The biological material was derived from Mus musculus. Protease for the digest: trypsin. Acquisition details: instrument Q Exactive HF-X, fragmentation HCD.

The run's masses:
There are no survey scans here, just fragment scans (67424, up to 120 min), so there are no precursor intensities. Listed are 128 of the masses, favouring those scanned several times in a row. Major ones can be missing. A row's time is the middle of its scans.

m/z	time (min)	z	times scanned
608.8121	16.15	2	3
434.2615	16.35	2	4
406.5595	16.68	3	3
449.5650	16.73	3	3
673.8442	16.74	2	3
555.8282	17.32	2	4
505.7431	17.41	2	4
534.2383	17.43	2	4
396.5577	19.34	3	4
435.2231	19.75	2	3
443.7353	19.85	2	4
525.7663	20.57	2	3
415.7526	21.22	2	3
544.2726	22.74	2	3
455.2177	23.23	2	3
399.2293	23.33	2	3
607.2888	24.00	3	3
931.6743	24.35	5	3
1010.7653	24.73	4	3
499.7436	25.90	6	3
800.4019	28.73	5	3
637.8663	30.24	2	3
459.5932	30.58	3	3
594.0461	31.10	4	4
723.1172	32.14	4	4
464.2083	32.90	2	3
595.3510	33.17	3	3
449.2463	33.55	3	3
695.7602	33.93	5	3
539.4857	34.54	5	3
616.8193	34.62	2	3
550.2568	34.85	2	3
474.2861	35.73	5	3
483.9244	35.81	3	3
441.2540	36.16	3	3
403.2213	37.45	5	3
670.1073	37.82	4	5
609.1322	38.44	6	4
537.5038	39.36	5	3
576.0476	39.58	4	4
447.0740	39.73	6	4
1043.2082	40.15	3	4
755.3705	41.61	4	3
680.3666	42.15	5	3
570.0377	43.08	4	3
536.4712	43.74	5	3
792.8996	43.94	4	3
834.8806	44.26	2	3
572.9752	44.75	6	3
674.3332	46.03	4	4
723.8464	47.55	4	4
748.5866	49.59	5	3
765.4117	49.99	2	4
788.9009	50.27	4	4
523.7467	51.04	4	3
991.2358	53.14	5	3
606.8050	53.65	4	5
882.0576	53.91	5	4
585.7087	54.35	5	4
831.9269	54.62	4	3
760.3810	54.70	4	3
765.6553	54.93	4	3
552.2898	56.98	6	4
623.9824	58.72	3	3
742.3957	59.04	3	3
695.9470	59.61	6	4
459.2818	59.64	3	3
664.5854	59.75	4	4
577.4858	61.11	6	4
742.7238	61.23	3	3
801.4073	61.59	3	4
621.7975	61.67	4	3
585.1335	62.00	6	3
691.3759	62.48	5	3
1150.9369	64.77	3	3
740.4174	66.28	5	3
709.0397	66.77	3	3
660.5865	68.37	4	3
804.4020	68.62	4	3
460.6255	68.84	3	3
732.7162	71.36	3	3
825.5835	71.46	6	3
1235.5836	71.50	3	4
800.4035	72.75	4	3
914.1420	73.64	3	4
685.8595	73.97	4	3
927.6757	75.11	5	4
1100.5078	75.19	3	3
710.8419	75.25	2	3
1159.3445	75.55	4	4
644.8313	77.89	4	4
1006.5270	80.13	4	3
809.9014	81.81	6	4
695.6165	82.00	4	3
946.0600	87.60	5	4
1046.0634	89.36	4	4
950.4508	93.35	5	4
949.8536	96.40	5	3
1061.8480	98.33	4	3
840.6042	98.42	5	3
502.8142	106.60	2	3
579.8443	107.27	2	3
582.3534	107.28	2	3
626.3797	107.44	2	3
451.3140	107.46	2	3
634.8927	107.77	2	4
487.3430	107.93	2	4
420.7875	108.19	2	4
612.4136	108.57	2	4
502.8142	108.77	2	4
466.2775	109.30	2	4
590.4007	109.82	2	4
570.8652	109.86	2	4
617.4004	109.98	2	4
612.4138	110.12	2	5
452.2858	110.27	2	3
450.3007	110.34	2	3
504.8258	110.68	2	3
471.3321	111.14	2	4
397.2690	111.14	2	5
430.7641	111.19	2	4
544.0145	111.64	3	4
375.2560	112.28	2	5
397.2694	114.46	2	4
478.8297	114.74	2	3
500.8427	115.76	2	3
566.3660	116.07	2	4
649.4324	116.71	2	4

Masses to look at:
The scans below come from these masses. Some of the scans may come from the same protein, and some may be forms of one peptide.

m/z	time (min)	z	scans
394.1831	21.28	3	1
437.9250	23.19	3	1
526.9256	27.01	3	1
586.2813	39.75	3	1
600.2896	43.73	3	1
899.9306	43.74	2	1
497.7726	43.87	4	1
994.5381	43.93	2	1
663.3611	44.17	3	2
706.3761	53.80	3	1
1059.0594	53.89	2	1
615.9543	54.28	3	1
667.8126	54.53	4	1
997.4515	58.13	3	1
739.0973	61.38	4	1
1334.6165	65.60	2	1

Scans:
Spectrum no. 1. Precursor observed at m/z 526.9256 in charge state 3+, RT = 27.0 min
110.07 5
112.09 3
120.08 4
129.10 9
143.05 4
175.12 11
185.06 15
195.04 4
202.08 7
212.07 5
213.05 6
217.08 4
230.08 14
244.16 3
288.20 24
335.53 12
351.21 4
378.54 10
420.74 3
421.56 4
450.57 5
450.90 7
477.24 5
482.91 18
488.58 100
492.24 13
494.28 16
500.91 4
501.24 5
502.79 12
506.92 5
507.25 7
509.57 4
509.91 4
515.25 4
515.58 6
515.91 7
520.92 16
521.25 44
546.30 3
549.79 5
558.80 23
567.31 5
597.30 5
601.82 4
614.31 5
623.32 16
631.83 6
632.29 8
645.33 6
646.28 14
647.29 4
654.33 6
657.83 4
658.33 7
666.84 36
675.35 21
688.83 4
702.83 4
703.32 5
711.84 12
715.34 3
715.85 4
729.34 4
Peak labels:
- y1 +R, 175.12
- y2 +L, 288.20
- y5^2 +QRE, 351.21
- y7^2 +FR, 502.79
- y8^2 +E, 567.31
- y9^2 +E, 631.83
- y9^3, 421.56
- y10^2 +S, 675.35
- y10^3, 450.57
- y11^3 +N, 488.58
- b2 +DN, 230.08
- b10^2, 646.28
- b11^2 +L, 702.83
- y6-NH3^2, 420.74
- y7-NH3^2, 494.28
- y8-NH3^2, 558.80
- y9-NH3^2, 623.32
- y10-NH3^2, 666.84
- b2-H2O, 212.07
- b2-NH3, 213.05
- a2, 202.08
- prec-H2O^3, 520.92
- prec-NH3^3, 521.25
- internal-SE, 217.08
- immonium R-NH3, 112.09
- immonium F, 120.08
- y10^3 isotope, 450.90
- b11^2 isotope, 703.32
First choice: DNSEEFRQRELR (prob. 0.99)

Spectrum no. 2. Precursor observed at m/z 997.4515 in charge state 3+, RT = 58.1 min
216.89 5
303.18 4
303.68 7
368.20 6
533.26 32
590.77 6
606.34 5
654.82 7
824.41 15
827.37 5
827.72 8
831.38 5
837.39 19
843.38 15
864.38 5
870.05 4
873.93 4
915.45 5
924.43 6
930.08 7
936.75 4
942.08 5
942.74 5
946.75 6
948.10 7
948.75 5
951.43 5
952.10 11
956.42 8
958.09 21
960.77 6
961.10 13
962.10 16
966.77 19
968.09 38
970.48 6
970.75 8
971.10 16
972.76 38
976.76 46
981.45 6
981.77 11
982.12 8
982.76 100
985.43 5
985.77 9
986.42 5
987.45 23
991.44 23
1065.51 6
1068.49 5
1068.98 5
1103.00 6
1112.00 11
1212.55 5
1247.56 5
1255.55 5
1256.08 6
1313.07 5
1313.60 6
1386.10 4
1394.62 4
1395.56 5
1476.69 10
Peak labels:
- y2 +QR, 303.18
- y4 +FR, 606.34
- y4^2, 303.68
- y5^2 +E, 368.20
- y8 +NSE, 1065.51
- y8^2, 533.26
- y9^2 +D, 590.77
- y10^2 +K, 654.82
- y13^2 +PLE[+37.9469], 843.38
- y17^2, 1068.49
- y18^2 +S, 1112.00
- y23^2, 1394.62
- y23^3, 930.08
- y18-H2O^2, 1103.00
- y23-NH3^2, 1386.10
- prec-H2O^3, 991.44
First choice: TTYDSSLSSYTVPLEKDNSEEFRQR with a calcium ion in place of two protons (+37.947 Da) (unlocalised) (prob. 0.90)

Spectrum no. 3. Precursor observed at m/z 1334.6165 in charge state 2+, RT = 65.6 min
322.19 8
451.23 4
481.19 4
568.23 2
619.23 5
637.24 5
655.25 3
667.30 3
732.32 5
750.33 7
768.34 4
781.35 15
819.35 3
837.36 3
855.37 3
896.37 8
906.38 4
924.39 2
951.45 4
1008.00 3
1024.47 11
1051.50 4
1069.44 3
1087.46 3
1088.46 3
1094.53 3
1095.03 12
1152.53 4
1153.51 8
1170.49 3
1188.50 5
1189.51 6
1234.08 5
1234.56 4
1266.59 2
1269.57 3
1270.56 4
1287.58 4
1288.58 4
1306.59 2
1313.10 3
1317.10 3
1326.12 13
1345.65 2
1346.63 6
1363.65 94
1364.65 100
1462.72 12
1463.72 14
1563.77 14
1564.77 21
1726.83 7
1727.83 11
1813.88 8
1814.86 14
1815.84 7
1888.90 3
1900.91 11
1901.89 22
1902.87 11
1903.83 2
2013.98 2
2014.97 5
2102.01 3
Peak labels:
- y2 +FR, 322.19
- y3 +E, 451.23
- y5 +SE, 667.30
- y6 +N, 781.35
- y7 +D, 896.37
- y8 +K, 1024.47
- y9 +E, 1153.51
- y10 +L, 1266.59
- y11 +P, 1363.65
- y12 +V, 1462.72
- y13 +T, 1563.77
- y14 +Y, 1726.83
- y15 +S, 1813.88
- y16 +S, 1900.91
- y17 +L, 2013.98
- y19^2 +SS, 1094.53
- b4, 481.19
- b5 +S, 568.23
- b6 +S, 655.25
- b7 +L, 768.34
- b8 +S, 855.37
- y11-H2O, 1345.65
- y11-NH3, 1346.63
- b6-H2O, 637.24
- b7-H2O, 750.33
- b8-H2O, 837.36
- b9-H2O, 924.39
- b10-H2O, 1087.46
- b11-H2O, 1188.50
- b12-H2O, 1287.58
- prec-NH3^2, 1326.12
- b10-H2O isotope, 1088.46
- b11-H2O isotope, 1189.51
- b12-H2O isotope, 1288.58
- y11 isotope, 1364.65
- y12 isotope, 1463.72
- y13 isotope, 1564.77
- y14 isotope, 1727.83
- y17 isotope, 2014.97
First choice: TTYDSSLSSYTVPLEKDNSEEFR (prob. 0.99)

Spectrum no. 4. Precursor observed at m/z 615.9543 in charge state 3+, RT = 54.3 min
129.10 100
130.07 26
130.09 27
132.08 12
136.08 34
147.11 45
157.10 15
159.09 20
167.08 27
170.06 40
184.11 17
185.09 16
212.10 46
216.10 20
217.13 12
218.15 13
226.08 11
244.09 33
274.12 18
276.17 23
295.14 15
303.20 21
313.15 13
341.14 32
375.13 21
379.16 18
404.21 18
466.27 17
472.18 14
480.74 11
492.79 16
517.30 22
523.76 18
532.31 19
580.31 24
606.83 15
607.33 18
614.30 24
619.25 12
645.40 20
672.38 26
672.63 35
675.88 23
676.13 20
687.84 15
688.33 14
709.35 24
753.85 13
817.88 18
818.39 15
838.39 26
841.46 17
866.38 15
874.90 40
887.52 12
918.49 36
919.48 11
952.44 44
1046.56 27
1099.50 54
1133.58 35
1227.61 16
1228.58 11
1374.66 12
Peak labels:
- y1 +K, 147.11
- y3 +GV, 303.20
- y4 +Y, 466.27
- y5 +N, 580.31
- y6 +E, 709.35
- y7 +E, 838.39
- y8 +N, 952.44
- y9 +F, 1099.50
- y10 +K, 1227.61
- y10^2, 614.30
- y11 +F, 1374.66
- y11^2, 687.84
- y13^2 +EM, 817.88
- y14^2 +N, 874.90
- b2 +PN, 212.10
- b3 +E, 341.14
- b4 +M, 472.18
- b5 +F, 619.25
- y1-H2O, 129.10
- y1-NH3, 130.09
- y14-NH3^2, 866.38
- a2, 184.11
- a3, 313.15
- internal-NEM, 375.13
- immonium Y, 136.08
First choice: PNEMFKFNEENYGVK (prob. 0.99)

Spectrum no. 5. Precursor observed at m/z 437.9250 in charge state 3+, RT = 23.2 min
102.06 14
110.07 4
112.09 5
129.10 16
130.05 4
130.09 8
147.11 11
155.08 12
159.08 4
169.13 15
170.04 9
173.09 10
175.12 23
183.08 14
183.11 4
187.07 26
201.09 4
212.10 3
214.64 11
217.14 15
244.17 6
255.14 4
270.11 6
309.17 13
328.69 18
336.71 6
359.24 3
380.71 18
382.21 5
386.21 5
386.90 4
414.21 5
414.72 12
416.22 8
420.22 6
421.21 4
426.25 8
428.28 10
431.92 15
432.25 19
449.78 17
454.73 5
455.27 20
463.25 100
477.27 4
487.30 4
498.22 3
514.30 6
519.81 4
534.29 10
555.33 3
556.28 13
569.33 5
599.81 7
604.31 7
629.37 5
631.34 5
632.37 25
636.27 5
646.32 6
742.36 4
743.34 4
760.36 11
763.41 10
Peak labels:
- y1 +R, 175.12
- y3 +LA, 359.24
- y4 +Q, 487.30
- y6 +AA, 629.37
- y8^2 +LR, 449.78
- y9^2 +E, 514.30
- b3 +QRE, 414.21
- b8^2, 477.27
- b4-H2O^2, 255.14
- a3, 386.21
- prec-H2O^3, 431.92
- prec-NH3^3, 432.25
- immonium E, 102.06
- immonium R-NH3, 112.09
First choice: QRELRAAQLAR (prob. 0.99)

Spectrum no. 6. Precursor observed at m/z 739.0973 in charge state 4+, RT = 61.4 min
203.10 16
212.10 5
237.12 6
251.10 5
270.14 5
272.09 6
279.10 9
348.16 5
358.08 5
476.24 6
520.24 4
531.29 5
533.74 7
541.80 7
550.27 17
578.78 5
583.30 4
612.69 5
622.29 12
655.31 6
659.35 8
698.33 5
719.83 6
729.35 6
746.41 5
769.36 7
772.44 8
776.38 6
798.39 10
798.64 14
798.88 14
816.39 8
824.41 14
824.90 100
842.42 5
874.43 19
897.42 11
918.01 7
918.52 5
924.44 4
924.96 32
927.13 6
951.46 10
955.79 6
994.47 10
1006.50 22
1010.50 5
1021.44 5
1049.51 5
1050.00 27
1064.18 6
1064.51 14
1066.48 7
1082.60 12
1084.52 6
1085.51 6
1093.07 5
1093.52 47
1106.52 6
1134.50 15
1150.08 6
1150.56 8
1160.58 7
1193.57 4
Relative to scan 2, this peptide measures about 36.97 Da lighter. Shifted by that mass, divided by the ion's charge: that scan's y13^2 to 824.90, y17^2 to 1050.00, y18^2 to 1093.52.
Peak labels:
- y7, 951.46
- y7^2, 476.24
- y8 +N[+0.9840], 1066.48
- y8^2, 533.74
- y10^2 +KD, 655.31
- y11^2 +E, 719.83
- y12^2 +L, 776.38
- y13^2 +P, 824.90
- y13^3, 550.27
- y14^2 +V, 874.43
- y14^3, 583.30
- y15^2 +T, 924.96
- y16^2 +Y, 1006.50
- y17^2 +S, 1050.00
- y18^2 +S, 1093.52
- y18^3, 729.35
- y19^2 +L, 1150.08
- y20^2 +S, 1193.57
- b2 +TT, 203.10
- y13-NH3^2, 816.39
- y18-H2O^2, 1084.52
- b3-H2O, 348.16
- internal-SY, 251.10
- internal-YD, 279.10
First choice: TTYDSSLSSYTVPLEKDN[+0.9840]SEEFRQR (prob. 0.95)

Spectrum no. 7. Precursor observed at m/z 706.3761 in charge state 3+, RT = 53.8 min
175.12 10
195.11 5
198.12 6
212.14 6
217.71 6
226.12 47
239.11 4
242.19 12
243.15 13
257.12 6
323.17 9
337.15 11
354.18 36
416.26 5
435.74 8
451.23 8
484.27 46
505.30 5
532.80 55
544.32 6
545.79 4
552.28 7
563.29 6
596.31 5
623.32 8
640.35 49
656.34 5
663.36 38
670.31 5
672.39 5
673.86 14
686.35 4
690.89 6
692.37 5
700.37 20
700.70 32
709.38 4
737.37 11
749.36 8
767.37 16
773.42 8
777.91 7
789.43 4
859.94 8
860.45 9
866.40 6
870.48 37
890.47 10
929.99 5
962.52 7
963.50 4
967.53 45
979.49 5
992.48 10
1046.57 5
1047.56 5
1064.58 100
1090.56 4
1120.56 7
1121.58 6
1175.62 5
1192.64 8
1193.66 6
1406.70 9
Peak labels:
- y1 +R, 175.12
- y4 +PQY, 563.29
- y6 +SS, 737.37
- y7 +E, 866.40
- y8 +I, 979.49
- y15^2, 859.94
- y17^3 +LR, 663.36
- b9^2, 505.30
- b12^2 +EIE, 690.89
- b14^2 +SS, 777.91
- b16^2 +PQ, 890.47
- b17-NH3^2, 963.50
- prec-H2O^3, 700.37
- prec-NH3^3, 700.70
- y15^2 isotope, 860.45
First choice: ELRAAQLAREIESSPQYR (prob. 0.90)

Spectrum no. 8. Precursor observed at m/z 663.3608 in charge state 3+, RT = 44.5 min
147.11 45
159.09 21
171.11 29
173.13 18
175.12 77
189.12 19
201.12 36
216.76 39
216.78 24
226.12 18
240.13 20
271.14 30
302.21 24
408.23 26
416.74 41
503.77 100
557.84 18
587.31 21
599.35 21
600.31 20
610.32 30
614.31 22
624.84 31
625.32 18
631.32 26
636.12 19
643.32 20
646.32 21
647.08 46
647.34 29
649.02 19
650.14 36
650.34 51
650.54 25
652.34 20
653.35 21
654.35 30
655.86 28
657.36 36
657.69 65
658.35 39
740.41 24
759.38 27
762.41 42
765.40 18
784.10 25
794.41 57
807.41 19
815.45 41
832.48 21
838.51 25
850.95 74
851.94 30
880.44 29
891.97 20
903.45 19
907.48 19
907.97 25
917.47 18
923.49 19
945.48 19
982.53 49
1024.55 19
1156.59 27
Peak labels:
- y1 +R, 175.12
- y6, 832.48
- y6^2, 416.74
- y8^2 +SS, 503.77
- y10^2 +IE, 624.84
- b3 +AAQ, 271.14
- b7, 740.41
- b9 +IE, 982.53
- b11 +SS, 1156.59
- b15^2, 850.95
- b16^2 +L, 907.48
- y6-NH3, 815.45
- y6-NH3^2, 408.23
- y13-NH3^2, 794.41
- prec-H2O^3, 657.36
- prec-NH3^3, 657.69
First choice: AAQLAREIESSPQYRLR (prob. 0.90)

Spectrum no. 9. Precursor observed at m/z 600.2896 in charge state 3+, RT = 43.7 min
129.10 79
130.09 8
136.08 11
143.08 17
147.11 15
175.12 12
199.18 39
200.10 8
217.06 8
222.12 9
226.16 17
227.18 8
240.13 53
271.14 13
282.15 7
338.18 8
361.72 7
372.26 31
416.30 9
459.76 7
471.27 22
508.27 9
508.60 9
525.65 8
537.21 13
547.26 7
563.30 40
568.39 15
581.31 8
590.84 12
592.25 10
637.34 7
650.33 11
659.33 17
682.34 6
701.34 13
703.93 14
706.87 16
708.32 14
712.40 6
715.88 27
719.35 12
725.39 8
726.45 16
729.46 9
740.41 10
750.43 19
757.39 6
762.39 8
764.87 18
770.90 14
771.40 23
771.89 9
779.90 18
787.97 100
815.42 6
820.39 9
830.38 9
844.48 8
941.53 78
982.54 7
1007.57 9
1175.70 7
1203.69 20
Compared with scan 8, this peptide measures about 189.21 Da lighter. Recurring here: that scan's b3, b7, b9 and y1.
Peak labels:
- y1 +R, 175.12
- y2 +Y, 338.18
- y4 +PQ, 563.30
- y4^2, 282.15
- y5 +S, 650.33
- y11^2, 708.32
- y12^2 +L, 764.87
- b2 +AA, 143.08
- b3 +Q, 271.14
- b7, 740.41
- b9 +IE, 982.54
- y6-H3PO4, 719.35
- y11-H3PO4^2, 659.33
- y12-H3PO4^2, 715.88
- y13-H3PO4^2, 779.90
- y13-NH3^2, 820.39
- y14-H3PO4^2, 815.42
- immonium Y, 136.08
First choice: AAQLAREIES[+79.9663]SPQYR (prob. 0.90); AAQLAREIESS[+79.9663]PQYR (prob. 0.10)
The fragments leave the site open.

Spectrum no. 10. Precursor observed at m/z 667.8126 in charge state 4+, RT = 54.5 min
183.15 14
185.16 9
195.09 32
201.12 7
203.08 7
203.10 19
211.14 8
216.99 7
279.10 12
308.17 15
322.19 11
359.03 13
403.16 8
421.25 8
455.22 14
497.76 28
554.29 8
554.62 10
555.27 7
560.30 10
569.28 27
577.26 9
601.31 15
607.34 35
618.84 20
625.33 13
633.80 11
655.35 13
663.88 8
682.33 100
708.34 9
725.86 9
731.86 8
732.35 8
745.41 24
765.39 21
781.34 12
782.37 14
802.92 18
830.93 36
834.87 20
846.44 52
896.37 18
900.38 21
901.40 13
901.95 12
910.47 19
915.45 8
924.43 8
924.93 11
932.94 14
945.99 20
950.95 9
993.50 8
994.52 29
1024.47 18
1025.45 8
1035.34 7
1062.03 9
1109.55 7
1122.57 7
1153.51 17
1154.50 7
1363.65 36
The same neutral mass as scan 3, at another charge, but 11 min earlier. Recurring here: that scan's y2, y6, y7, y8, y9 and y11.
Peak labels:
- y2 +FR, 322.19
- y6, 781.34
- y7 +D, 896.37
- y8 +K, 1024.47
- y9 +E, 1153.51
- y9^2, 577.26
- y10^2 +L, 633.80
- y11 +P, 1363.65
- y11^2, 682.33
- y11^3, 455.22
- y12^2 +V, 731.86
- y16^2, 950.95
- b2 +TT, 203.10
First choice: TTYDSSLSSYTVPLEKDNSEEFR (prob. 0.99)

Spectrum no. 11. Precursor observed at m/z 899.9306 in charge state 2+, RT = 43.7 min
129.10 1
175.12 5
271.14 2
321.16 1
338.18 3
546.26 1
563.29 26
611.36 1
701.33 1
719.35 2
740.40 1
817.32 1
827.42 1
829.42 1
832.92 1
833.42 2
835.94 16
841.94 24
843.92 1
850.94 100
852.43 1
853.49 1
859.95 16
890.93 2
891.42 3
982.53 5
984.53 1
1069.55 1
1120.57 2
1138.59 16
The same neutral mass as scan 9, in a different charge state and at about the same time. A modification may sit on another residue here, which would move the fragments between the two sites. Shared peaks include scan 9's b3, b7, b9, y1, y2 and y4.
Peak labels:
- y1 +R, 175.12
- y2 +Y, 338.18
- y4 +PQ, 563.29
- y6 +SS[+79.9663], 817.32
- b3 +AAQ, 271.14
- b6 +LAR, 611.36
- b7 +E, 740.40
- b8 +I, 853.49
- b9 +E, 982.53
- b10 +S, 1069.55
- y2-NH3, 321.16
- y4-NH3, 546.26
- y6-H3PO4, 719.35
- b11-H3PO4, 1138.59
- prec-H3PO4^2, 850.94
- prec-H2O^2, 890.93
- prec-NH3^2, 891.42
First choice: AAQLAREIESS[+79.9663]PQYR (prob. 0.98)

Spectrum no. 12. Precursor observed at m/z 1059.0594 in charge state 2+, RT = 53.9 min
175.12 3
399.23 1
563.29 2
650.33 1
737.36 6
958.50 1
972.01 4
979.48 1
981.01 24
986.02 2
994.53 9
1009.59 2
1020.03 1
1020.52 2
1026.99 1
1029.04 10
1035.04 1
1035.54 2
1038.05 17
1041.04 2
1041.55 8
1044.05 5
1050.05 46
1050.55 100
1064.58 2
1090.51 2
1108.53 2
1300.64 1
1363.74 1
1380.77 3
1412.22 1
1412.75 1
The same neutral mass as scan 7, at another charge and at about the same time. Recurring here: that scan's y1, y4, y6 and y8.
Peak labels:
- y1 +R, 175.12
- y4 +PQY, 563.29
- y5 +S, 650.33
- y6 +S, 737.36
- y8 +IE, 979.48
- y9 +E, 1108.53
- y17^2, 994.53
- b3 +ELR, 399.23
- b9, 1009.59
- b12 +EIE, 1380.77
- b17^2, 972.01
- y9-H2O, 1090.51
- y17-NH3^2, 986.02
- b12-NH3, 1363.74
- prec-H2O^2, 1050.05
- prec-NH3^2, 1050.55
First choice: ELRAAQLAREIESSPQYR (prob. 0.90)

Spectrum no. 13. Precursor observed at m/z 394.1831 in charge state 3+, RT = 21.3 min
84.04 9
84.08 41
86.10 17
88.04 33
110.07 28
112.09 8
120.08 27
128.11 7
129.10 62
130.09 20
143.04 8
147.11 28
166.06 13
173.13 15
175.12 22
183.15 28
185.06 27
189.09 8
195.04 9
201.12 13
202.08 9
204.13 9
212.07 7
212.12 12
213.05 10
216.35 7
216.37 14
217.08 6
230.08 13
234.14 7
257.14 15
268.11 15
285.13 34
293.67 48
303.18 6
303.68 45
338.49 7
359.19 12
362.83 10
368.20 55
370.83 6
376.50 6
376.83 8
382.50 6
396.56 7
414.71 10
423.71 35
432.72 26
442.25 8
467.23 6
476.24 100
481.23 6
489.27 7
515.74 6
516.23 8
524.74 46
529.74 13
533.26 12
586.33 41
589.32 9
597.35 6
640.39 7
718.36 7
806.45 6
Against scan 1, the neutral mass is about 398.23 Da lighter. The peaks in common include scan 1's b2 and y1. Shifted by that mass, divided by the ion's charge: scan 1's y7^2 to 303.68 (y4^2 here), y8^2 to 368.20 (y5^2 here), y9^2 to 432.72 (y6^2 here), y10^2 to 476.24 (y7^2 here).
Peak labels:
- y1 +R, 175.12
- y2 +Q, 303.18
- y4^2 +FR, 303.68
- y5^2 +E, 368.20
- y6^2 +E, 432.72
- y7^2 +S, 476.24
- y8^2 +N, 533.26
- b2 +DN, 230.08
- y3-NH3, 442.25
- y4-NH3, 589.32
- y5-NH3, 718.36
- y5-H2O^2, 359.19
- y6-H2O^2, 423.71
- y7-H2O^2, 467.23
- y8-NH3^2, 524.74
- b2-H2O, 212.07
- b2-NH3, 213.05
- a1, 88.04
- a2, 202.08
- internal-SE-CO, 189.09
- internal-SE, 217.08
- immonium E-H2O, 84.04
- immonium R-NH3, 112.09
- immonium F, 120.08
First choice: DNSEEFRQR (prob. 0.99)

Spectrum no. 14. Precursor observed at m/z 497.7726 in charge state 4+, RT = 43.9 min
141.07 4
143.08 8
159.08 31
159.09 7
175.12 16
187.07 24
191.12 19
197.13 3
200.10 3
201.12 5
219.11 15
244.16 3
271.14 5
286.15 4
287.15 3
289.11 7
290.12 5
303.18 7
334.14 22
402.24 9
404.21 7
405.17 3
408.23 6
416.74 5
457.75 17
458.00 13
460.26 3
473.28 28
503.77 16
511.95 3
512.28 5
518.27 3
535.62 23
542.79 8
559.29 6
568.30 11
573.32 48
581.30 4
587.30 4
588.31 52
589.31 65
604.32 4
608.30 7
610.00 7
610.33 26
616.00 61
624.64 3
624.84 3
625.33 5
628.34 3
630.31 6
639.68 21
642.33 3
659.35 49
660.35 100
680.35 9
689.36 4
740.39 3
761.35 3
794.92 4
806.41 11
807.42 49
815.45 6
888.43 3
The same neutral mass as scan 8, in a different charge state. Shared peaks include scan 8's b3, b7, y1, y6^2, y8^2 and y10^2.
Peak labels:
- y1 +R, 175.12
- y6^2, 416.74
- y7^2 +S, 460.26
- y8^2 +S, 503.77
- y9^2 +E, 568.30
- y10^2 +I, 624.84
- y11^2 +E, 689.36
- y12^3 +R, 511.95
- y13^3 +A, 535.62
- y14^3 +L, 573.32
- y15^3 +Q, 616.00
- y16^3 +A, 639.68
- b2 +AA, 143.08
- b3 +Q, 271.14
- b7, 740.39
- y6-NH3, 815.45
- y6-NH3^2, 408.23
- y9-H2O^2, 559.29
- y11-H2O^2, 680.35
- y12^3 isotope, 512.28
First choice: AAQLAREIESSPQYRLR (prob. 0.99)
Another precursor seems to contribute: DAFADAVQR (2+, m/z 496.74): b2 187.07, y2 303.18, b3 334.14, y3 402.24, b4 405.17, y4 473.28, y5 588.31, y6 659.35, y7 806.41

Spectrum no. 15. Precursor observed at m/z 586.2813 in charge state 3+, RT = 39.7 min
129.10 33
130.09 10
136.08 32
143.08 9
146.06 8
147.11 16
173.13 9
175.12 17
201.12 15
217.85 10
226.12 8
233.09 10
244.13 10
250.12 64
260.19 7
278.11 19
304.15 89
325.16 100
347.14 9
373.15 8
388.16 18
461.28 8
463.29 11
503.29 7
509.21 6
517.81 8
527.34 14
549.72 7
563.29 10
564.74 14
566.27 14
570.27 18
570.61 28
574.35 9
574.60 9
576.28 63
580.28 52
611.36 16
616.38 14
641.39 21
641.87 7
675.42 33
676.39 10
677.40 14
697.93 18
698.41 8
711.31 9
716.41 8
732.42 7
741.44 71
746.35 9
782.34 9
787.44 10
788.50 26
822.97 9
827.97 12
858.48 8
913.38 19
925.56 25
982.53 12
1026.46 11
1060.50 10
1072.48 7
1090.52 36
Peak labels: none
First choice: none found

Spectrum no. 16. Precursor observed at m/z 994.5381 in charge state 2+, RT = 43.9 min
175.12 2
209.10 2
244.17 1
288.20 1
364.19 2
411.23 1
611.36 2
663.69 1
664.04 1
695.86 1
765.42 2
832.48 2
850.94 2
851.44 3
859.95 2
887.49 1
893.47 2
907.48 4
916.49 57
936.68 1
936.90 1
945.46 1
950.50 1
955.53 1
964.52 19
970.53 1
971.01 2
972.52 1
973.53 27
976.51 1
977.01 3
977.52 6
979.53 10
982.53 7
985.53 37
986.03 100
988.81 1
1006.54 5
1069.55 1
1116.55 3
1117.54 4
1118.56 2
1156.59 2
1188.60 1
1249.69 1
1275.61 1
The same neutral mass as scan 8, in a different charge state. The peaks in common include that scan's b9, b11, b15^2, b16^2, y1 and y6.
Peak labels:
- y1 +R, 175.12
- y2 +L, 288.20
- y6, 832.48
- y8 +SS, 1006.54
- b6, 611.36
- b9 +EIE, 982.53
- b10 +S, 1069.55
- b11 +S, 1156.59
- b15^2, 850.94
- b16^2 +L, 907.48
- y9-NH3, 1118.56
- y16-NH3^2, 950.50
- b9-H2O, 964.52
- prec-H2O^2, 985.53
- prec-NH3^2, 986.03
- b15^2 isotope, 851.44
First choice: AAQLAREIESSPQYRLR (prob. 0.90)

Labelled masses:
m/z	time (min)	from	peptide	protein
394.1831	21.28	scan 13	DNSEEFRQR	Atxn2l
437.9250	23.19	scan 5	QRELRAAQLAR	Atxn2l
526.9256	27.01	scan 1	DNSEEFRQRELR	Atxn2l
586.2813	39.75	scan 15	unknown	-
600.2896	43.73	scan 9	AAQLAREIES[+79.9663]SPQYR (site uncertain)	Atxn2l
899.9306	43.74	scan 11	AAQLAREIESS[+79.9663]PQYR	Atxn2l
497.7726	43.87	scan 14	AAQLAREIESSPQYRLR	Atxn2l
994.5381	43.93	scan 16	AAQLAREIESSPQYRLR	Atxn2l
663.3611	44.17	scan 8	AAQLAREIESSPQYRLR	Atxn2l
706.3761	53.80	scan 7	ELRAAQLAREIESSPQYR	Atxn2l
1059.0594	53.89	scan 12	ELRAAQLAREIESSPQYR	Atxn2l
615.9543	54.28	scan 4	PNEMFKFNEENYGVK	Atxn2l
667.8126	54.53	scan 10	TTYDSSLSSYTVPLEKDNSEEFR	Atxn2l
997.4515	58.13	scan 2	TTYDSSLSSYTVPLEKDNSEEFRQR and a calcium ion in place of two protons (+37.947 Da), position not fixed by the fragments	Atxn2l
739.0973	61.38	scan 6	TTYDSSLSSYTVPLEKDN[+0.9840]SEEFRQR	Atxn2l
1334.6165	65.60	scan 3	TTYDSSLSSYTVPLEKDNSEEFR	Atxn2l

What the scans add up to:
- Scans 1, 2, 3, 4, 5, 6, 7, 8, 9, 10, 11, 12, 13, 14 and 16: 9 peptides of Ataxin-2-like protein (Atxn2l, Q7TQH0). These scans cover residues 251-310 of its 1049 residues.